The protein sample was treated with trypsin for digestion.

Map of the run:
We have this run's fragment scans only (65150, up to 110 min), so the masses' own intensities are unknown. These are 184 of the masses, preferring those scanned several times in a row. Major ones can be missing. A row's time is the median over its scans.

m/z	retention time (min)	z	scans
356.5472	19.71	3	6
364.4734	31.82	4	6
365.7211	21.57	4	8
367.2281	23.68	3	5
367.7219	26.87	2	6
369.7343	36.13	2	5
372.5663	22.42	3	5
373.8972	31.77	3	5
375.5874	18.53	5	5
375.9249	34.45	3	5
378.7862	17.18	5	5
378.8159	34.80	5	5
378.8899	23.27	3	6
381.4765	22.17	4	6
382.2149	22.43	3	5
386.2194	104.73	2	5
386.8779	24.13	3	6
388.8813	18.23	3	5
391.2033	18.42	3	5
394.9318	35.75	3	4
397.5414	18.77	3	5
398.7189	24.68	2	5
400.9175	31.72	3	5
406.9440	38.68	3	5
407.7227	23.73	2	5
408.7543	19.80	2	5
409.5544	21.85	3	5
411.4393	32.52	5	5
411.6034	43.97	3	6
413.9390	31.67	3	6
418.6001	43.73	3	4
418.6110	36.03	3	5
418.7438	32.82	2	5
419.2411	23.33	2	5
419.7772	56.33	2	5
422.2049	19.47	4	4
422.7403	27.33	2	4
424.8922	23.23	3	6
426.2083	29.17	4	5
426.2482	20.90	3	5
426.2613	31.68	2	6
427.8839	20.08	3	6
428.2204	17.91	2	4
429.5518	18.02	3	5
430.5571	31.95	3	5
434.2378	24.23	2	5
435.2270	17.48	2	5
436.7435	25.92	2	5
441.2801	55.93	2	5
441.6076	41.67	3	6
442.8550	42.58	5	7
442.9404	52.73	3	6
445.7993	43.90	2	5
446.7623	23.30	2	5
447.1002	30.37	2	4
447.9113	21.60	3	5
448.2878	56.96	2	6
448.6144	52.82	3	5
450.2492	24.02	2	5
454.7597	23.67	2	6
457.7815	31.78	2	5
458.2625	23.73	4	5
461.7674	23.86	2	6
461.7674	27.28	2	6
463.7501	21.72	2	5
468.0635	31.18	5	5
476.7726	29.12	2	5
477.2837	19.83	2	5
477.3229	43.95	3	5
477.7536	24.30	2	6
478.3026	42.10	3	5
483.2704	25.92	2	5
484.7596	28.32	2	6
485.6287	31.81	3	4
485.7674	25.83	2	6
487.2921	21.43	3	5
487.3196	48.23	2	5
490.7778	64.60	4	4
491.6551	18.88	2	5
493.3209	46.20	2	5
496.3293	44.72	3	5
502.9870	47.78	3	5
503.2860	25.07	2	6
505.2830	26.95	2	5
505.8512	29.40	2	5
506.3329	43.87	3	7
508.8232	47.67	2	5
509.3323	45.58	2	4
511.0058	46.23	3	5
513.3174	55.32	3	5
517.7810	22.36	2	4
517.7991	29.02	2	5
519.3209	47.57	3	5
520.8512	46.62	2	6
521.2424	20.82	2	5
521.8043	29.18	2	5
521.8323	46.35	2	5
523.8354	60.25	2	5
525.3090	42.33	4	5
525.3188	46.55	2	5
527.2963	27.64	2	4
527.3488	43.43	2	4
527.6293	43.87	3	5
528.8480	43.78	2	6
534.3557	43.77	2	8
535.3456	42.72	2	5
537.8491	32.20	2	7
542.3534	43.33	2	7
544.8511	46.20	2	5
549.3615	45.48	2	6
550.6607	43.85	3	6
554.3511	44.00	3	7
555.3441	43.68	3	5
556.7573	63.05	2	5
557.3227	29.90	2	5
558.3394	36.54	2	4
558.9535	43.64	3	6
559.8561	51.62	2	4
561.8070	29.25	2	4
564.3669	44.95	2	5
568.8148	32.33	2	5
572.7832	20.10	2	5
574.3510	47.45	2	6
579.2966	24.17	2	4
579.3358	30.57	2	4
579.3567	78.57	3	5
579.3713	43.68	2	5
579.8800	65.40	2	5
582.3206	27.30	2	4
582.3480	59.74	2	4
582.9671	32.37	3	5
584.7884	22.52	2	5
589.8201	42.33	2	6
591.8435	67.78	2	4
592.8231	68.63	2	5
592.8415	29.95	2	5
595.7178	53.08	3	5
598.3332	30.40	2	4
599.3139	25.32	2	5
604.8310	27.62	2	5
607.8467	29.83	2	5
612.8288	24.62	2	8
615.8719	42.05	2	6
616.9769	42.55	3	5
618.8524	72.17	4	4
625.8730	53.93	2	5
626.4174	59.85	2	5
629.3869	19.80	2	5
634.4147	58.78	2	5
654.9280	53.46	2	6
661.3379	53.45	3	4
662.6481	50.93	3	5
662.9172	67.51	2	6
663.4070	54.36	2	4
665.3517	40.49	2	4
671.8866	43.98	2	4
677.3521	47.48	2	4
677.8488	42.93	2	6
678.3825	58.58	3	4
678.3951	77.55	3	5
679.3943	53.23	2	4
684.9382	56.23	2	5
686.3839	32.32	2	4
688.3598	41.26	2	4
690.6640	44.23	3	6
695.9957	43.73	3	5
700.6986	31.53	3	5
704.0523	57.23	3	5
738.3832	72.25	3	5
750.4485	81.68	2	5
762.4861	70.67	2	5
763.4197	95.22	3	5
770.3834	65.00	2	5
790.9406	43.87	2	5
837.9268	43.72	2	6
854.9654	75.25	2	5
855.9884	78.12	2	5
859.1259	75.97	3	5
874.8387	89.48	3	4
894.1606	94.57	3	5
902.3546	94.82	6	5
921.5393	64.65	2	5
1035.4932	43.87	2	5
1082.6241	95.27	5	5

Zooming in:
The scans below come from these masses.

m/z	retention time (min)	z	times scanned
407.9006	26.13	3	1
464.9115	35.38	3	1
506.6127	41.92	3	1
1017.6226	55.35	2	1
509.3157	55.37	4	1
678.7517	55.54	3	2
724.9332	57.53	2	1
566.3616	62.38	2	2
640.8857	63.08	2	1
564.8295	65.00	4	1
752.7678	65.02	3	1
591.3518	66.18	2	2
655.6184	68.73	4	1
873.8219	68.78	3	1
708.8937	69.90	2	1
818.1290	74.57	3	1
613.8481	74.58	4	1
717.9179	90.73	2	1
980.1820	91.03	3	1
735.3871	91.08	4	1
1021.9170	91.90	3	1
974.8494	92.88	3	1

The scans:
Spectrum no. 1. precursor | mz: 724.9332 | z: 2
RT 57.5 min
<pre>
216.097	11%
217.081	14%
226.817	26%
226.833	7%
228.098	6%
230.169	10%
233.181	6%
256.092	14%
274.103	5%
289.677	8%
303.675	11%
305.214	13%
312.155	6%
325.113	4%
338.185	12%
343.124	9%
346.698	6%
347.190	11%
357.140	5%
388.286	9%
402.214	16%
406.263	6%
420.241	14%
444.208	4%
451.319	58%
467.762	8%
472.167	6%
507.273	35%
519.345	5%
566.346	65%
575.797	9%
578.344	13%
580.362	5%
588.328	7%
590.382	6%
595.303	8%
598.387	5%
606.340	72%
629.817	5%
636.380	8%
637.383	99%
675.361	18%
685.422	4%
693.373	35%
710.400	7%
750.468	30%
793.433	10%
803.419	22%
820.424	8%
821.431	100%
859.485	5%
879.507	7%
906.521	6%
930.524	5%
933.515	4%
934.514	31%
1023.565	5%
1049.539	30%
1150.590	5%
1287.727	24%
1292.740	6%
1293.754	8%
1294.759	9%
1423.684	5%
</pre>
Suggested sequence: [TMTpro]-TLASSSFK[TMTpro]
Probability: 90%
Ion assignments:
m/z 305.214: tag ion
m/z 406.263: b1
m/z 451.319: y1
m/z 519.345: b2
m/z 590.382: b3
m/z 598.387: y2
m/z 685.422: y3
m/z 859.485: y5
m/z 930.524: y6

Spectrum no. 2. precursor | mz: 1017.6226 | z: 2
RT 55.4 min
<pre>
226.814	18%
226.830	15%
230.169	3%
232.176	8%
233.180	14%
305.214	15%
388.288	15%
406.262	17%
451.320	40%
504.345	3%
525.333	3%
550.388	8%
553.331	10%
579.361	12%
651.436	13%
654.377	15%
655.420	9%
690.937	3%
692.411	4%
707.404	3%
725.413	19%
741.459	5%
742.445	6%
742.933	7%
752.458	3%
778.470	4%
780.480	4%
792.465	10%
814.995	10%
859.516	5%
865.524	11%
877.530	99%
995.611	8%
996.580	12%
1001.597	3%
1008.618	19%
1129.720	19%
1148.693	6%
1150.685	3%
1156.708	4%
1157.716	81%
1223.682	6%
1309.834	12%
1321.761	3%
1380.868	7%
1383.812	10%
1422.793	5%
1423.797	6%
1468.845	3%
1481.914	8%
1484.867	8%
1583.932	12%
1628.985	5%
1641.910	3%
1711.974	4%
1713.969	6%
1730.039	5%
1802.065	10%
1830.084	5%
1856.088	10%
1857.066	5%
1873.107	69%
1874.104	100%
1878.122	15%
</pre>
Suggested sequence: [TMTpro]-TFTAK[TMTpro]PETVK[TMTpro]
Probability: 99%
Ion assignments:
m/z 305.214: tag ion
m/z 406.262: b1
m/z 451.320: y1
m/z 504.345: internal-AK[TMTpro]
m/z 525.333: a2
m/z 550.388: y2
m/z 553.331: b2
m/z 579.361: b5++
m/z 651.436: y3
m/z 654.377: b3
m/z 655.420: y6++
m/z 690.937: y7++
m/z 692.411: b7++
m/z 707.404: b4-H2O
m/z 725.413: b4
m/z 741.459: y8++
m/z 742.933: b8++
m/z 752.458: internal-FTAK[TMTpro]
m/z 780.480: y4
m/z 792.465: b9++
m/z 814.995: y9++
m/z 859.516: y5-H2O
m/z 877.530: y5
m/z 1008.618: p-H2O++
m/z 1129.720: a5
m/z 1157.716: b5
m/z 1309.834: y6
m/z 1380.868: y7
m/z 1383.812: b7
m/z 1481.914: y8
m/z 1484.867: b8
m/z 1583.932: b9
m/z 1628.985: y9

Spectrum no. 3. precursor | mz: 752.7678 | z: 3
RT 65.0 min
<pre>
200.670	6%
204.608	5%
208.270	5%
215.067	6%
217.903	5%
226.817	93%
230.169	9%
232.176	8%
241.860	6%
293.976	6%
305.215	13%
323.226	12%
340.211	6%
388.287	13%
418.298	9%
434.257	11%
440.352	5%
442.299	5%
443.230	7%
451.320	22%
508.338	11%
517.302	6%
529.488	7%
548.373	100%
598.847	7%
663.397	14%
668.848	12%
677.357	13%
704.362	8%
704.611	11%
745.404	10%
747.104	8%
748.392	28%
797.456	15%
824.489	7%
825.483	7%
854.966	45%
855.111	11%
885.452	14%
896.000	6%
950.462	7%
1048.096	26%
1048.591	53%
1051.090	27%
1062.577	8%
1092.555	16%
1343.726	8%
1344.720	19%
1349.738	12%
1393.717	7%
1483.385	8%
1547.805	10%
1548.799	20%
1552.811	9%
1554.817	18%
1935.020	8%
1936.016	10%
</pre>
Suggested sequence: [TMTpro]-EGWAHYLK[TMTpro]DPK[TMTpro]
Probability: 99%
Ion assignments:
m/z 305.215: tag ion
m/z 434.257: b1
m/z 443.230: b5++
m/z 451.320: y1
m/z 548.373: y2
m/z 663.397: y3
m/z 677.357: b3
m/z 748.392: b4
m/z 797.456: b8++
m/z 854.966: b9++
m/z 885.452: b5

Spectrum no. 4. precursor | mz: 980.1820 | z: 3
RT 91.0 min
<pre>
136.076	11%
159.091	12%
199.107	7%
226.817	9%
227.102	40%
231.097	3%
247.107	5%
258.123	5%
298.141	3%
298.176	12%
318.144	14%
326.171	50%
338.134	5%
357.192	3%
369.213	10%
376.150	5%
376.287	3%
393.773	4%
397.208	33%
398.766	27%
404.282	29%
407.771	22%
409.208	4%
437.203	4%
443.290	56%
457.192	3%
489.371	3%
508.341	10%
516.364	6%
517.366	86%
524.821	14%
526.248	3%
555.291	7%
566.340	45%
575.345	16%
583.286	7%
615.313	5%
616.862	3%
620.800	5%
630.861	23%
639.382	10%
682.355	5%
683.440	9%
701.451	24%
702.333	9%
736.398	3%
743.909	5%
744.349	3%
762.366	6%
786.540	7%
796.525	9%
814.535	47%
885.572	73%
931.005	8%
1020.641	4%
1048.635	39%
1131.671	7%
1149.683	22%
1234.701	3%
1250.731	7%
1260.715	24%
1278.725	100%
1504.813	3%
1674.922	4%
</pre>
Suggested sequence: [TMTpro]-M[Oxidation]GVQFENNYILNQVETVMGK[TMTpro]
Probability: 60%
Also possible: something unlisted (confidence 40%)
Ion assignments:
m/z 136.076: Imm-Y
m/z 508.341: y2
m/z 639.382: y3
m/z 736.398: b4

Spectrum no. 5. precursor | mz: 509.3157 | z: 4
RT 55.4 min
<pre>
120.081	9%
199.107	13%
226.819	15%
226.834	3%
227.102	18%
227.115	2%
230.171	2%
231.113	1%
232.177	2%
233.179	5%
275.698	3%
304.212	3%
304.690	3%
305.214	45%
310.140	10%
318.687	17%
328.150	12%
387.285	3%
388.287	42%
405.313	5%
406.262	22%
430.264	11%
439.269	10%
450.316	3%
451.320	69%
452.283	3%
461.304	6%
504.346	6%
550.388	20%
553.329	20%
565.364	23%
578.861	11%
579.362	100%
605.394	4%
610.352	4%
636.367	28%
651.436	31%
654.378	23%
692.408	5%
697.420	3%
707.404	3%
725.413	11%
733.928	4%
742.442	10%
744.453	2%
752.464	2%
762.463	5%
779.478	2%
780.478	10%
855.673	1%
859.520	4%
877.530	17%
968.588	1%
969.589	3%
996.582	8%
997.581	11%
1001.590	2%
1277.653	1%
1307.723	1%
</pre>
The same neutral mass as scan 2, at another charge and at about the same time. Shared peaks include that scan's b4, b5++, b7++, y1, y2, y3, y4 and y5.
Suggested sequence: [TMTpro]-TFTAK[TMTpro]PETVK[TMTpro]
Probability: 99%
Ion assignments:
m/z 120.081: Imm-F
m/z 199.107: internal-PE-CO
m/z 227.102: internal-PE
m/z 275.698: y2++
m/z 305.214: tag ion
m/z 310.140: internal-PET-H2O
m/z 328.150: internal-PET
m/z 406.262: b1
m/z 430.264: y5-H2O++
m/z 439.269: y5++
m/z 451.320: y1
m/z 504.346: internal-AK[TMTpro]
m/z 550.388: y2
m/z 553.329: b2
m/z 579.362: b5++
m/z 605.394: internal-TAK[TMTpro]
m/z 636.367: b3-H2O
m/z 651.436: y3
m/z 654.378: b3
m/z 692.408: b7++
m/z 697.420: a4
m/z 707.404: b4-H2O
m/z 725.413: b4
m/z 733.928: b8-H2O++
m/z 752.464: internal-FTAK[TMTpro]
m/z 762.463: y4-H2O
m/z 780.478: y4
m/z 859.520: y5-H2O
m/z 877.530: y5

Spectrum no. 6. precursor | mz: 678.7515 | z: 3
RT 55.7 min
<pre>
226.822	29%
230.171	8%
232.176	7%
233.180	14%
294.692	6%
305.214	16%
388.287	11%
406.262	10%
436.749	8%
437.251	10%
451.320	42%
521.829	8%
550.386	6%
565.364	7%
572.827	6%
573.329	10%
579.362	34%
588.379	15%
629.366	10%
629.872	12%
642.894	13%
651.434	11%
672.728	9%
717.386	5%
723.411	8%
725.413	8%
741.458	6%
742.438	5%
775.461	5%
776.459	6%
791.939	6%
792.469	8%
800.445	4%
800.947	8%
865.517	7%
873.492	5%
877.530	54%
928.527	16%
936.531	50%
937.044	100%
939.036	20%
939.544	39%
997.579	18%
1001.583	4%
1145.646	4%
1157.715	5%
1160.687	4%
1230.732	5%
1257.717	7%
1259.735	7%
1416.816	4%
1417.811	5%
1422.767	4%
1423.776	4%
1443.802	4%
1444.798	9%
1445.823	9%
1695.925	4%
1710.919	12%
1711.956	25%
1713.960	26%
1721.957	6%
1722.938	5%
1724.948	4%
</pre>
The same neutral mass as scan 5, in a different charge state and at about the same time. The peaks in common include that scan's b1, b4, b5++, y1, y2, y3 and y5.
Suggested sequence: [TMTpro]-TFTAK[TMTpro]PETVK[TMTpro]
Probability: 99%
Ion assignments:
m/z 305.214: tag ion
m/z 406.262: b1
m/z 451.320: y1
m/z 550.386: y2
m/z 579.362: b5++
m/z 651.434: y3
m/z 725.413: b4
m/z 741.458: y8++
m/z 792.469: b9++
m/z 877.530: y5
m/z 1157.715: b5

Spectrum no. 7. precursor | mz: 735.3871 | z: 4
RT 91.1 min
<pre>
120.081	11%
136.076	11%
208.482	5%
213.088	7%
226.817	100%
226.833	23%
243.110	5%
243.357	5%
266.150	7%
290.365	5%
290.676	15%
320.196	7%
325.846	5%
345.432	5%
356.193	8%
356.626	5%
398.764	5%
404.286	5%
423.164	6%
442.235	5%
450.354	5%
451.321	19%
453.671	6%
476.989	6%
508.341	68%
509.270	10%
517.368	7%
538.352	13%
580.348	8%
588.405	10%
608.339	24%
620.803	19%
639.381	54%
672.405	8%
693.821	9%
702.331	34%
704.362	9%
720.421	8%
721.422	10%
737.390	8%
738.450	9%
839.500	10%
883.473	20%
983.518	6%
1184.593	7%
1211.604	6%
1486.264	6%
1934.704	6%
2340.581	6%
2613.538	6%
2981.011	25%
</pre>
Suggested sequence: [TMTpro]-M[Oxidation]GVQFENNYILNQVETVMGK[TMTpro]
Probability: 90%
Ion assignments:
m/z 120.081: Imm-F
m/z 136.076: Imm-Y
m/z 320.196: y3++
m/z 356.193: internal-LNQ
m/z 451.321: y1
m/z 508.341: y2
m/z 509.270: b2
m/z 580.348: a3
m/z 608.339: b3
m/z 639.381: y3
m/z 721.422: y4-NH3
m/z 738.450: y4
m/z 839.500: y5
m/z 883.473: b5

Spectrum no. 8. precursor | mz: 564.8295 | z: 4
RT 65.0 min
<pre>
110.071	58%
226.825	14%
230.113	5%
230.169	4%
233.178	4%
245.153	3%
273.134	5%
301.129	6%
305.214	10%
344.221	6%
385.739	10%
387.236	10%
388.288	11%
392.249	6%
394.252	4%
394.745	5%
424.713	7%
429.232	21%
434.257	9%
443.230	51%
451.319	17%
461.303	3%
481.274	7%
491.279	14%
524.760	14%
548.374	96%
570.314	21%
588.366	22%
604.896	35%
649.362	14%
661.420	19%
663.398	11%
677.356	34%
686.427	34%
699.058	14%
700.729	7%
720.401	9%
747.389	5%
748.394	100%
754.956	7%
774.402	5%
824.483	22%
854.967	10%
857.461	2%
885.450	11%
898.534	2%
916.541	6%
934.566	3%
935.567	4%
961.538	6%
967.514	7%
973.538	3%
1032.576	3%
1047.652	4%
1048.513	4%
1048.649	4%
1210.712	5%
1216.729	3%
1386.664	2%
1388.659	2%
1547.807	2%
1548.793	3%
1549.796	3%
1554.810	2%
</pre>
The same neutral mass as scan 3, at another charge and at about the same time. Shared peaks include scan 3's b3, b4, b5, b5++, b9++, y1, y2 and y3.
Suggested sequence: [TMTpro]-EGWAHYLK[TMTpro]DPK[TMTpro]
Probability: 99%
Ion assignments:
m/z 110.071: Imm-H
m/z 273.134: internal-HY-CO
m/z 301.129: internal-HY
m/z 305.214: tag ion
m/z 434.257: b1
m/z 443.230: b5++
m/z 451.319: y1
m/z 491.279: b2
m/z 524.760: b6++
m/z 548.374: y2
m/z 570.314: b9+++
m/z 604.896: y5++
m/z 649.362: a3
m/z 661.420: internal-LK[TMTpro]D
m/z 663.398: y3
m/z 677.356: b3
m/z 686.427: y6++
m/z 720.401: a4
m/z 748.394: b4
m/z 754.956: y7++
m/z 824.483: internal-YLK[TMTpro]D
m/z 854.967: b9++
m/z 857.461: a5
m/z 885.450: b5
m/z 1048.513: b6

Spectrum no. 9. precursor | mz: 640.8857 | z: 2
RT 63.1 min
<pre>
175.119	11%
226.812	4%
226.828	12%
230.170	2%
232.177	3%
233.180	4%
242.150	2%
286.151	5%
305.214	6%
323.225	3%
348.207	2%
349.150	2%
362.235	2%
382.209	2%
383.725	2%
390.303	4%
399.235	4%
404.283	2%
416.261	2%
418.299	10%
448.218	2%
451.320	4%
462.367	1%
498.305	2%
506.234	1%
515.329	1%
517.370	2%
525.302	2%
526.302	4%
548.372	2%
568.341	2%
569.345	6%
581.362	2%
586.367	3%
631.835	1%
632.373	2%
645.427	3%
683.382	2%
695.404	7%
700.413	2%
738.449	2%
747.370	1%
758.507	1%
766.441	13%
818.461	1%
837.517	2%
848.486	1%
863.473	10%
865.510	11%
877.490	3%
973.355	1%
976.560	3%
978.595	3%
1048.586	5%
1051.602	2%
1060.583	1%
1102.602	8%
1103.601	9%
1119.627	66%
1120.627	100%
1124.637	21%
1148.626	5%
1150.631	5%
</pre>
Suggested sequence: [TMTpro]-IYNAVLQR
Probability: 99%
Ion assignments:
m/z 175.119: y1
m/z 286.151: y2-NH3
m/z 305.214: tag ion
m/z 349.150: internal-YNA
m/z 390.303: a1
m/z 399.235: y3-NH3
m/z 416.261: y3
m/z 418.299: b1
m/z 448.218: internal-YNAV
m/z 498.305: y4-NH3
m/z 515.329: y4
m/z 569.345: y5-NH3
m/z 581.362: b2
m/z 586.367: y5
m/z 632.373: p-NH3++
m/z 683.382: y6-NH3
m/z 695.404: b3
m/z 700.413: y6
m/z 738.449: a4
m/z 766.441: b4
m/z 837.517: a5
m/z 848.486: b5-NH3
m/z 863.473: y7
m/z 865.510: b5
m/z 978.595: b6

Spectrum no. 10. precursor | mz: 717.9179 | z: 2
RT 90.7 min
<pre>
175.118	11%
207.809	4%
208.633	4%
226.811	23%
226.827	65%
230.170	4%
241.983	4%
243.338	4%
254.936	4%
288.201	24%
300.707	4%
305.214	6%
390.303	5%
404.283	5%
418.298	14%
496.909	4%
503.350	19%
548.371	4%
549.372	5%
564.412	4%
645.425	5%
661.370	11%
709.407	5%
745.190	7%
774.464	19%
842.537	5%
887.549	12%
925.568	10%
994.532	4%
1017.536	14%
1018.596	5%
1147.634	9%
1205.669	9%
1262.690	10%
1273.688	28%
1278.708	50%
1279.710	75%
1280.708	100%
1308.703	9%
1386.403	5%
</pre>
Suggested sequence: [TMTpro]-LLNELMELR
Probability: 99%
Ion assignments:
m/z 175.118: y1
m/z 288.201: y2
m/z 305.214: tag ion
m/z 390.303: a1
m/z 418.298: b1
m/z 645.425: b3
m/z 661.370: y5
m/z 709.407: p-NH3++
m/z 774.464: b4
m/z 887.549: b5
m/z 1017.536: y8
m/z 1018.596: b6
m/z 1147.634: b7

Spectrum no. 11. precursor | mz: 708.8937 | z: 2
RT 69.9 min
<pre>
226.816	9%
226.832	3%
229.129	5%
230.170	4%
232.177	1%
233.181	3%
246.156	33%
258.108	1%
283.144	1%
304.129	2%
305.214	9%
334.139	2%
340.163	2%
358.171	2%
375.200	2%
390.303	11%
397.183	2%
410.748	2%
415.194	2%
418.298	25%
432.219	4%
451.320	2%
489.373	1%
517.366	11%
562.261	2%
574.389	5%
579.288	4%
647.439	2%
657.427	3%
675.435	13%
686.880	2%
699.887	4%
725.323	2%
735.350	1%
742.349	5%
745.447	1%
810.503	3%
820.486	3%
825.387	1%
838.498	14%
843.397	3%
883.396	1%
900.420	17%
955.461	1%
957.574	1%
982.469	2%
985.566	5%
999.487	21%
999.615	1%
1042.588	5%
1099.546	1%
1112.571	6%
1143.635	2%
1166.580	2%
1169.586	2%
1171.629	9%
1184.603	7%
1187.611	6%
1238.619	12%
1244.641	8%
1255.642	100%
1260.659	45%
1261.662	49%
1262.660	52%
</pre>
Suggested sequence: [TMTpro]-LVGTYFGEAR
Probability: 99%
Ion assignments:
m/z 229.129: y2-NH3
m/z 246.156: y2
m/z 258.108: internal-GEA
m/z 305.214: tag ion
m/z 334.139: internal-FGE
m/z 358.171: y3-NH3
m/z 375.200: y3
m/z 390.303: a1
m/z 415.194: y4-NH3
m/z 418.298: b1
m/z 432.219: y4
m/z 489.373: a2
m/z 517.366: b2
m/z 562.261: y5-NH3
m/z 574.389: b3
m/z 579.288: y5
m/z 647.439: a4
m/z 657.427: b4-H2O
m/z 675.435: b4
m/z 699.887: p-H2O++
m/z 725.323: y6-NH3
m/z 742.349: y6
m/z 810.503: a5
m/z 820.486: b5-H2O
m/z 825.387: y7-H2O
m/z 838.498: b5
m/z 843.397: y7
m/z 883.396: y8-NH3
m/z 900.420: y8
m/z 957.574: a6
m/z 982.469: y9-NH3
m/z 985.566: b6
m/z 999.487: y9
m/z 1042.588: b7
m/z 1143.635: a8
m/z 1171.629: b8

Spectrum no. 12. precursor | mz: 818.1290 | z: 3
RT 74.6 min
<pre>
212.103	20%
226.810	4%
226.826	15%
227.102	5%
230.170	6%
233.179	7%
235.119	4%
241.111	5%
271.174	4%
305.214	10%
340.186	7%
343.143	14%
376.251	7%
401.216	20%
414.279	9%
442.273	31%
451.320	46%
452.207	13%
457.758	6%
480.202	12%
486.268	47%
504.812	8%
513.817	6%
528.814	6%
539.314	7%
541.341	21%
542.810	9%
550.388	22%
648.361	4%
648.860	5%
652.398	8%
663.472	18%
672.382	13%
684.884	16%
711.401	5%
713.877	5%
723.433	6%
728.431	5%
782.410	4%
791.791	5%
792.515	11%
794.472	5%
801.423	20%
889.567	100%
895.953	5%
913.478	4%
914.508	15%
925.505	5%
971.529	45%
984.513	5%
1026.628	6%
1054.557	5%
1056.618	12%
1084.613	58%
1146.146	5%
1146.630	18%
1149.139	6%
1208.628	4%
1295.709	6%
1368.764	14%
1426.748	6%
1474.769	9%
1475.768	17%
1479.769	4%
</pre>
Suggested sequence: [TMTpro]-HVMELGIPNMHPELVK[TMTpro]
Probability: 99%
Ion assignments:
m/z 212.103: internal-PN
m/z 227.102: internal-PE
m/z 235.119: internal-HP
m/z 271.174: b2++
m/z 305.214: tag ion
m/z 340.186: internal-PEL
m/z 343.143: internal-PNM
m/z 401.216: b4++
m/z 414.279: a1
m/z 442.273: b1
m/z 451.320: y1
m/z 457.758: b5++
m/z 480.202: internal-PNMH
m/z 486.268: b6++
m/z 504.812: y6-H2O++
m/z 513.817: y6++
m/z 541.341: b2
m/z 542.810: b7++
m/z 550.388: y2
m/z 648.361: b9++
m/z 648.860: b9++ isotope
m/z 663.472: y3
m/z 672.382: b3
m/z 684.884: y9++
m/z 713.877: b10++
m/z 782.410: b11++
m/z 792.515: y4
m/z 801.423: b4
m/z 889.567: y5
m/z 914.508: b5
m/z 971.529: b6
m/z 1026.628: y6
m/z 1056.618: a7
m/z 1084.613: b7
m/z 1295.709: b9
m/z 1368.764: y9
m/z 1426.748: b10

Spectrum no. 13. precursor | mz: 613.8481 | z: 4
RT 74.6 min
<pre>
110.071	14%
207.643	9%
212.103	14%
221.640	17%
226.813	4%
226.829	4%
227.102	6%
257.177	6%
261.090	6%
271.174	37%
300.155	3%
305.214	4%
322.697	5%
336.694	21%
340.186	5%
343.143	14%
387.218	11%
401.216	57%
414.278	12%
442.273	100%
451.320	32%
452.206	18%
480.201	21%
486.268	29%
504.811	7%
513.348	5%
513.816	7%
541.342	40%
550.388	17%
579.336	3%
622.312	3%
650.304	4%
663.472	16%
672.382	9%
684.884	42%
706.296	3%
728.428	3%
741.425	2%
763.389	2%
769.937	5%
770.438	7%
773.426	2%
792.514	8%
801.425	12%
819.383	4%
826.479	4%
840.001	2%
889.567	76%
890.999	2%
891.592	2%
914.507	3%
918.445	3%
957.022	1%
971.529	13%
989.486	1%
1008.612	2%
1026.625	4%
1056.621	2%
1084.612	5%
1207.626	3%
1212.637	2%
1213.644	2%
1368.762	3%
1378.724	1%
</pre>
Same neutral mass as scan 12, at another charge and at about the same time. The peaks in common include scan 12's y2, y3, y4, y5, y6, y6++, y9 and y9++.
Suggested sequence: [TMTpro]-HVMELGIPNMHPELVK[TMTpro]
Probability: 99%
Ion assignments:
m/z 110.071: Imm-H
m/z 212.103: internal-PN
m/z 221.640: b1++
m/z 227.102: internal-PE
m/z 261.090: internal-ME
m/z 271.174: b2++
m/z 300.155: internal-ELG
m/z 305.214: tag ion
m/z 336.694: b3++
m/z 340.186: internal-PEL
m/z 343.143: internal-PNM
m/z 401.216: b4++
m/z 414.278: a1
m/z 442.273: b1
m/z 451.320: y1
m/z 480.201: internal-PNMH
m/z 486.268: b6++
m/z 504.811: y6-H2O++
m/z 513.348: a2
m/z 513.816: y6++
m/z 541.342: b2
m/z 550.388: y2
m/z 579.336: y7++
m/z 663.472: y3
m/z 672.382: b3
m/z 684.884: y9++
m/z 706.296: internal-PNMHPE
m/z 741.425: y10++
m/z 769.937: y11++
m/z 770.438: y11++ isotope
m/z 773.426: a4
m/z 792.514: y4
m/z 801.425: b4
m/z 826.479: y12++
m/z 889.567: y5
m/z 890.999: y13++
m/z 914.507: b5
m/z 971.529: b6
m/z 1008.612: y6-H2O
m/z 1026.625: y6
m/z 1056.621: a7
m/z 1084.612: b7
m/z 1368.762: y9

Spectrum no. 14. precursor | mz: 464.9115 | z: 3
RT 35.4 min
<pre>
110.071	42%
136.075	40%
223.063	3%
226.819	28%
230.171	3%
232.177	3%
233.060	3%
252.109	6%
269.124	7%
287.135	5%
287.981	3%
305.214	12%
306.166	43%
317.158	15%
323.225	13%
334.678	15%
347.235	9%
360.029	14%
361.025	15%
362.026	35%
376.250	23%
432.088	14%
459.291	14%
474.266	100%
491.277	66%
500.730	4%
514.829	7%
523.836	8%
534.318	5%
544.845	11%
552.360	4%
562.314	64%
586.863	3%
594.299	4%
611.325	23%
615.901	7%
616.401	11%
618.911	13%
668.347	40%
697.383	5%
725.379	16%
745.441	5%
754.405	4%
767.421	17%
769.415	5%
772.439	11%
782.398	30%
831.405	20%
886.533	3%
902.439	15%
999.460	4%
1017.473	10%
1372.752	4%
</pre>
Suggested sequence: [TMTpro]-AN[Deamidated]AYGHGIER
Probability: 99%
Ion assignments:
m/z 110.071: Imm-H
m/z 136.075: Imm-Y
m/z 252.109: internal-GHG
m/z 287.135: y2-NH3
m/z 305.214: tag ion
m/z 306.166: y5++
m/z 334.678: y6++
m/z 376.250: b1
m/z 474.266: y4
m/z 491.277: b2
m/z 500.730: y9-NH3++
m/z 534.318: a3
m/z 562.314: b3
m/z 594.299: y5-NH3
m/z 611.325: y5
m/z 668.347: y6
m/z 697.383: a4
m/z 725.379: b4
m/z 754.405: a5
m/z 782.398: b5
m/z 831.405: y7
m/z 902.439: y8
m/z 999.460: y9-H2O
m/z 1017.473: y9

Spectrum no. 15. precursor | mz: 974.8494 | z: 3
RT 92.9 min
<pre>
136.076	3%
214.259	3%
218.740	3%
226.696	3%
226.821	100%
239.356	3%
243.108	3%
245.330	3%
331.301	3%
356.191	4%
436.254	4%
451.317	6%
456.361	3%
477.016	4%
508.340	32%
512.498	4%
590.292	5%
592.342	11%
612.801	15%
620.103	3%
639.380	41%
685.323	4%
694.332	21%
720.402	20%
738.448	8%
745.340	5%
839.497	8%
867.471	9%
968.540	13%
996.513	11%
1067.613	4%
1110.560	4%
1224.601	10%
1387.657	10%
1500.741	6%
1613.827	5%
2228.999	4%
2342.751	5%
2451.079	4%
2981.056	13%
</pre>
Relative to scan 7, this peptide measures about 15.99 Da lighter. The peaks in common include that scan's y1, y2, y3, y4 and y5. Shifted by that mass: that scan's b3 to 592.342, b5 to 867.471.
Suggested sequence: [TMTpro]-MGVQFENNYILNQVETVMGK[TMTpro]
Probability: 99%
Ion assignments:
m/z 136.076: Imm-Y
m/z 243.108: internal-NQ
m/z 356.191: internal-LNQ
m/z 436.254: b1
m/z 451.317: y1
m/z 508.340: y2
m/z 592.342: b3
m/z 639.380: y3
m/z 720.402: b4
m/z 738.448: y4
m/z 839.497: y5
m/z 867.471: b5
m/z 968.540: y6
m/z 996.513: b6
m/z 1067.613: y7
m/z 1110.560: b7
m/z 1224.601: b8
m/z 1387.657: b9
m/z 1500.741: b10
m/z 1613.827: b11

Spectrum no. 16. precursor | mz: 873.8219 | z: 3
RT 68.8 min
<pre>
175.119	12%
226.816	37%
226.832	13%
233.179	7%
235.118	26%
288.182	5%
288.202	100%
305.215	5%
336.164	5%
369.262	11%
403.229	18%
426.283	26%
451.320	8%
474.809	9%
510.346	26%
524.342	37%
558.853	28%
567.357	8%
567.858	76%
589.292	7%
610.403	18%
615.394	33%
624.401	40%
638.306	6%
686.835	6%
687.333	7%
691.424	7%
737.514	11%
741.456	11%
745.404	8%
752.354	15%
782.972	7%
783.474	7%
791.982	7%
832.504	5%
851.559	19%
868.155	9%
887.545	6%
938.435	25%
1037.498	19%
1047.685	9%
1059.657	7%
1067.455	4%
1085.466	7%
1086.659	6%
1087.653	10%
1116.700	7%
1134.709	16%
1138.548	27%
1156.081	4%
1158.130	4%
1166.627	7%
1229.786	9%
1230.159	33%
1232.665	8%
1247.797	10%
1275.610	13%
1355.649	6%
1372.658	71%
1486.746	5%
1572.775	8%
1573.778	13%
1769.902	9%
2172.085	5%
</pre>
Suggested sequence: [TMTpro]-K[TMTpro]NPVSIPHTVWYADDIR
Probability: 99%
Ion assignments:
m/z 175.119: y1
m/z 235.118: internal-PH
m/z 288.202: y2
m/z 305.215: tag ion
m/z 336.164: internal-PHT
m/z 369.262: b1++
m/z 403.229: y3
m/z 426.283: b2++
m/z 474.809: b3++
m/z 524.342: b4++
m/z 558.853: b5-H2O++
m/z 567.858: b5++
m/z 589.292: y5
m/z 615.394: b6-H2O++
m/z 624.401: b6++
m/z 638.306: y10++
m/z 686.835: y11++
m/z 687.333: y11++ isotope
m/z 737.514: b1
m/z 741.456: b8++
m/z 752.354: y6
m/z 782.972: b9-H2O++
m/z 783.474: b9-NH3++
m/z 791.982: b9++
m/z 832.504: b10-H2O++
m/z 851.559: b2
m/z 938.435: y7
m/z 1037.498: y8
m/z 1047.685: b4
m/z 1116.700: b5-H2O
m/z 1134.709: b5
m/z 1138.548: y9
m/z 1166.627: b15++
m/z 1229.786: b6-H2O
m/z 1247.797: b6
m/z 1275.610: y10
m/z 1372.658: y11
m/z 1572.775: y13
m/z 1573.778: y13 isotope

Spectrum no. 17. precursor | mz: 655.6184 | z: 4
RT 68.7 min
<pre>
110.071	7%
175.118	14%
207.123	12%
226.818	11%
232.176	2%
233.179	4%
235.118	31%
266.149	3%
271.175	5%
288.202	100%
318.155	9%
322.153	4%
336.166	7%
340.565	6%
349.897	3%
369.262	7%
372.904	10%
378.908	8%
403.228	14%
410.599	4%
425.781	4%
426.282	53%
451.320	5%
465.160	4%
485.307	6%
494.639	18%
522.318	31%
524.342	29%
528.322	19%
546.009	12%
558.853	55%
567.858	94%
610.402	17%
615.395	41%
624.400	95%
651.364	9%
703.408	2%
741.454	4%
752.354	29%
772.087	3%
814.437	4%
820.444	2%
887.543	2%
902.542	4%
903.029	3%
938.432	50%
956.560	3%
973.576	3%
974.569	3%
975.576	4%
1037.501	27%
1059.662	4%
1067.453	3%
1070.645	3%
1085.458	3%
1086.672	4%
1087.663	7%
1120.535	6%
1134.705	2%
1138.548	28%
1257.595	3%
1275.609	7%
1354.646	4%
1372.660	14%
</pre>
Same neutral mass as scan 16, in a different charge state and at about the same time. Shared peaks include that scan's y2, y3, y6, y7, y8, y9, y10 and y11.
Suggested sequence: [TMTpro]-K[TMTpro]NPVSIPHTVWYADDIR
Probability: 99%
Ion assignments:
m/z 110.071: Imm-H
m/z 175.118: y1
m/z 207.123: internal-PH-CO
m/z 235.118: internal-PH
m/z 271.175: y2-NH3
m/z 288.202: y2
m/z 318.155: internal-PHT-H2O
m/z 336.166: internal-PHT
m/z 369.262: b1++
m/z 403.228: y3
m/z 426.282: b2++
m/z 465.160: internal-YADD
m/z 494.639: b8+++
m/z 524.342: b4++
m/z 528.322: b9+++
m/z 558.853: b5-H2O++
m/z 567.858: b5++
m/z 615.395: b6-H2O++
m/z 624.400: b6++
m/z 651.364: p-NH3++++
m/z 741.454: b8++
m/z 752.354: y6
m/z 938.432: y7
m/z 1037.501: y8
m/z 1120.535: y9-H2O
m/z 1134.705: b5
m/z 1138.548: y9
m/z 1257.595: y10-H2O
m/z 1275.609: y10
m/z 1354.646: y11-H2O
m/z 1372.660: y11

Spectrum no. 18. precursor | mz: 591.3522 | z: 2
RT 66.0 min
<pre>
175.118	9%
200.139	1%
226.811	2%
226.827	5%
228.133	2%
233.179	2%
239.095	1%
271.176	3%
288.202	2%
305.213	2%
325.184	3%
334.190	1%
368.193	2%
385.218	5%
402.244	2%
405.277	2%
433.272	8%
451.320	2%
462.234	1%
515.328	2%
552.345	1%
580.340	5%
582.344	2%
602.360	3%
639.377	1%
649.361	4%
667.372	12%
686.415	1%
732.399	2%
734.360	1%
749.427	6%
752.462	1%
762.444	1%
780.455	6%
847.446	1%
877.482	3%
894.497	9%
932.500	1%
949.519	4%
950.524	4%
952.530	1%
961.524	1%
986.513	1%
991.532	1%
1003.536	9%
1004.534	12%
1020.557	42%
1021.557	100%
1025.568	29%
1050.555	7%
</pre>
Suggested sequence: [TMTpro]-QFSLNLR
Probability: 99%
Ion assignments:
m/z 175.118: y1
m/z 271.176: y2-NH3
m/z 288.202: y2
m/z 305.213: tag ion
m/z 385.218: y3-NH3
m/z 402.244: y3
m/z 405.277: a1
m/z 433.272: b1
m/z 462.234: internal-FSLN
m/z 515.328: y4
m/z 552.345: a2
m/z 580.340: b2
m/z 582.344: p-H2O++
m/z 602.360: y5
m/z 639.377: a3
m/z 649.361: b3-H2O
m/z 667.372: b3
m/z 732.399: y6-NH3
m/z 749.427: y6
m/z 752.462: a4
m/z 762.444: b4-H2O
m/z 780.455: b4
m/z 894.497: b5

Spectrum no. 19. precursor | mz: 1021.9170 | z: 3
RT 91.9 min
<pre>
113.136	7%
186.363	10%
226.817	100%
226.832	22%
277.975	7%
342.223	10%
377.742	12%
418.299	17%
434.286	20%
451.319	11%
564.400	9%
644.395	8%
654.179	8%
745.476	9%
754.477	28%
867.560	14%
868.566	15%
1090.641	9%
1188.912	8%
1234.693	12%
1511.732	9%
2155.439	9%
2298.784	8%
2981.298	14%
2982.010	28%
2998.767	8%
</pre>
Suggested sequence: [TMTpro]-LPPAALYELDLQSISGPIDNSLK[TMTpro] picked at isotope +1
Probability: 90%
Ion assignments:
m/z 418.299: b1
m/z 451.319: y1
m/z 564.400: y2
m/z 754.477: b5
m/z 867.560: b6
m/z 868.566: b6 isotope
m/z 1090.641: y7
m/z 1234.693: y9

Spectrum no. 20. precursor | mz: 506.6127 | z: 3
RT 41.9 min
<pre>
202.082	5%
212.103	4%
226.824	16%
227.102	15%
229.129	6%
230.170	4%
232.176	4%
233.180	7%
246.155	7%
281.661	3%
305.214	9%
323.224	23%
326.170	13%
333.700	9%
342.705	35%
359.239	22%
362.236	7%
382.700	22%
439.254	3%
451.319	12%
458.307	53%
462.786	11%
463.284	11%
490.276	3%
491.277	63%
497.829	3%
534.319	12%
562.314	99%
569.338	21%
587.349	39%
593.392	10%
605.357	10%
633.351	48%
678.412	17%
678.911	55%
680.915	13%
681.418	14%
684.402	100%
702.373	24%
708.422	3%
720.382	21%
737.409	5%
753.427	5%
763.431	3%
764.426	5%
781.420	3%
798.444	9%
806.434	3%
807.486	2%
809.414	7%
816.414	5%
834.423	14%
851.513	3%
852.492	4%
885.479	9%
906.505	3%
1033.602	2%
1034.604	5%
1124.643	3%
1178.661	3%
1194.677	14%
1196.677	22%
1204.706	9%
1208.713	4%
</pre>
Suggested sequence: [TMTpro]-GEAASNPEVIAR
Probability: 99%
Ion assignments:
m/z 202.082: internal-SN
m/z 212.103: internal-NP
m/z 227.102: internal-PE
m/z 229.129: y2-NH3
m/z 246.155: y2
m/z 305.214: tag ion
m/z 326.170: internal-PEV
m/z 333.700: y6-H2O++
m/z 342.705: y6++
m/z 359.239: y3
m/z 362.236: b1
m/z 439.254: internal-PEVI
m/z 458.307: y4
m/z 463.284: a2
m/z 491.277: b2
m/z 534.319: a3
m/z 562.314: b3
m/z 569.338: y5-H2O
m/z 587.349: y5
m/z 605.357: a4
m/z 633.351: b4
m/z 684.402: y6
m/z 702.373: b5-H2O
m/z 720.382: b5
m/z 781.420: y7-NH3
m/z 798.444: y7
m/z 806.434: a6
m/z 816.414: b6-H2O
m/z 834.423: b6
m/z 885.479: y8

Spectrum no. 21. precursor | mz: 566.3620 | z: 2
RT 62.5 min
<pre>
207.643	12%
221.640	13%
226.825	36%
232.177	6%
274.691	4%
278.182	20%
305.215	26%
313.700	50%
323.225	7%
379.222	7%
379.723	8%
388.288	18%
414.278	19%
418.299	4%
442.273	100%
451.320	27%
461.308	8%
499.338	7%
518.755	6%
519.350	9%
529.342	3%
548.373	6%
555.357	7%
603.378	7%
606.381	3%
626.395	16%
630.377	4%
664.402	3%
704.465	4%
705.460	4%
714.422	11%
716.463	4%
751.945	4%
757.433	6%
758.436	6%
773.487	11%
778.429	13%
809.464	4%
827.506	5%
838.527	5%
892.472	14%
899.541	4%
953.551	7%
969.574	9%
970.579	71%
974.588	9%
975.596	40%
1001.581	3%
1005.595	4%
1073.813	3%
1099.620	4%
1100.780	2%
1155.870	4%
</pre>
Suggested sequence: [TMTpro]-LGQLGIAR
Probability: 40%
Also possible: something unlisted (confidence 60%)
Ion assignments:
m/z 305.215: tag ion
m/z 418.299: b1
m/z 529.342: y5
m/z 603.378: b3
m/z 714.422: y7
m/z 716.463: b4
m/z 773.487: b5

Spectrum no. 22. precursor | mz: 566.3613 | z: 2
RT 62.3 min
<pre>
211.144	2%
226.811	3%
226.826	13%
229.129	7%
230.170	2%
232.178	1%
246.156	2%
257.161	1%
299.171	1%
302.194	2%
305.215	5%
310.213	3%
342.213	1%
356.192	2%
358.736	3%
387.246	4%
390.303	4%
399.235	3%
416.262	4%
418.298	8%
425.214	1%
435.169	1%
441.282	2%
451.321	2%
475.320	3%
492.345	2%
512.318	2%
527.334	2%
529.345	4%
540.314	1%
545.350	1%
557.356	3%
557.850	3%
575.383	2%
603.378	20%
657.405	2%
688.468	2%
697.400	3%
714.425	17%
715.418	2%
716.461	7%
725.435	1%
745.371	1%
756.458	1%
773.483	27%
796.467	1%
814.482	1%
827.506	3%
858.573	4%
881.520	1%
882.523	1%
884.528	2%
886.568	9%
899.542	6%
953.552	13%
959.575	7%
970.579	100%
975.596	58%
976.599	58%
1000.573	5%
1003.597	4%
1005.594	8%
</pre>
Suggested sequence: [TMTpro]-LGQLGIAR
Probability: 95%
Ion assignments:
m/z 229.129: y2-NH3
m/z 246.156: y2
m/z 299.171: internal-GQL
m/z 305.215: tag ion
m/z 342.213: y3-NH3
m/z 356.192: internal-GQLG
m/z 390.303: a1
m/z 399.235: y4-NH3
m/z 416.262: y4
m/z 418.298: b1
m/z 475.320: b2
m/z 512.318: y5-NH3
m/z 529.345: y5
m/z 557.356: p-H2O++
m/z 557.850: p-NH3++
m/z 575.383: a3
m/z 603.378: b3
m/z 657.405: y6
m/z 688.468: a4
m/z 697.400: y7-NH3
m/z 714.425: y7
m/z 716.461: b4
m/z 756.458: b5-NH3
m/z 773.483: b5
m/z 858.573: a6
m/z 886.568: b6

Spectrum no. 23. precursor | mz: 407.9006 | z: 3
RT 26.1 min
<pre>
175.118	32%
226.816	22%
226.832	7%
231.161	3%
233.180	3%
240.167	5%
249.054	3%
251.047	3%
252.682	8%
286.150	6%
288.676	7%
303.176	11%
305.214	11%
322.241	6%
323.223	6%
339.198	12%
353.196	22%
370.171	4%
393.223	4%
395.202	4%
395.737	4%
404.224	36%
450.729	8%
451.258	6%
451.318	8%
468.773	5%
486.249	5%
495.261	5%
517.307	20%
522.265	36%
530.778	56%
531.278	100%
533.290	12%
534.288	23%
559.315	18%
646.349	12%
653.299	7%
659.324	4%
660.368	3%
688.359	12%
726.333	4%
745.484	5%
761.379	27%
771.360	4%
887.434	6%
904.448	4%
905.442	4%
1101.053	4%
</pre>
Suggested sequence: [TMTpro]-RDEITQR
Probability: 99%
Ion assignments:
m/z 175.118: y1
m/z 231.161: b1++
m/z 286.150: y2-NH3
m/z 288.676: b2++
m/z 303.176: y2
m/z 305.214: tag ion
m/z 353.196: b3++
m/z 404.224: y3
m/z 451.258: b5-H2O++
m/z 517.307: y4
m/z 559.315: b2-NH3
m/z 646.349: y5
m/z 688.359: b3-NH3
m/z 761.379: y6

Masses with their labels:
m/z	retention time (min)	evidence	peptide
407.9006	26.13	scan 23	[TMTpro]-RDEITQR
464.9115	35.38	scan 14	[TMTpro]-AN[Deamidated]AYGHGIER
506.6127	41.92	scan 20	[TMTpro]-GEAASNPEVIAR
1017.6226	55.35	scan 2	[TMTpro]-TFTAK[TMTpro]PETVK[TMTpro]
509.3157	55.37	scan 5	[TMTpro]-TFTAK[TMTpro]PETVK[TMTpro]
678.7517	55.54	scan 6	[TMTpro]-TFTAK[TMTpro]PETVK[TMTpro]
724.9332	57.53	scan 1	[TMTpro]-TLASSSFK[TMTpro]
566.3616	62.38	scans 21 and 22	[TMTpro]-LGQLGIAR
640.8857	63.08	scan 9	[TMTpro]-IYNAVLQR
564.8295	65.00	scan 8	[TMTpro]-EGWAHYLK[TMTpro]DPK[TMTpro]
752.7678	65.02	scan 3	[TMTpro]-EGWAHYLK[TMTpro]DPK[TMTpro]
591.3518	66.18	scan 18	[TMTpro]-QFSLNLR
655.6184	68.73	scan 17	[TMTpro]-K[TMTpro]NPVSIPHTVWYADDIR
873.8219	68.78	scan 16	[TMTpro]-K[TMTpro]NPVSIPHTVWYADDIR
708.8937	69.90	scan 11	[TMTpro]-LVGTYFGEAR
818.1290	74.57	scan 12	[TMTpro]-HVMELGIPNMHPELVK[TMTpro]
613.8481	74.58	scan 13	[TMTpro]-HVMELGIPNMHPELVK[TMTpro]
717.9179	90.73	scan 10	[TMTpro]-LLNELMELR
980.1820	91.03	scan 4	[TMTpro]-M[Oxidation]GVQFENNYILNQVETVMGK[TMTpro] (uncertain)
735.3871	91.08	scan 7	[TMTpro]-M[Oxidation]GVQFENNYILNQVETVMGK[TMTpro]
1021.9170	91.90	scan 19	[TMTpro]-LPPAALYELDLQSISGPIDNSLK[TMTpro] picked at isotope +1
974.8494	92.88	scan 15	[TMTpro]-MGVQFENNYILNQVETVMGK[TMTpro]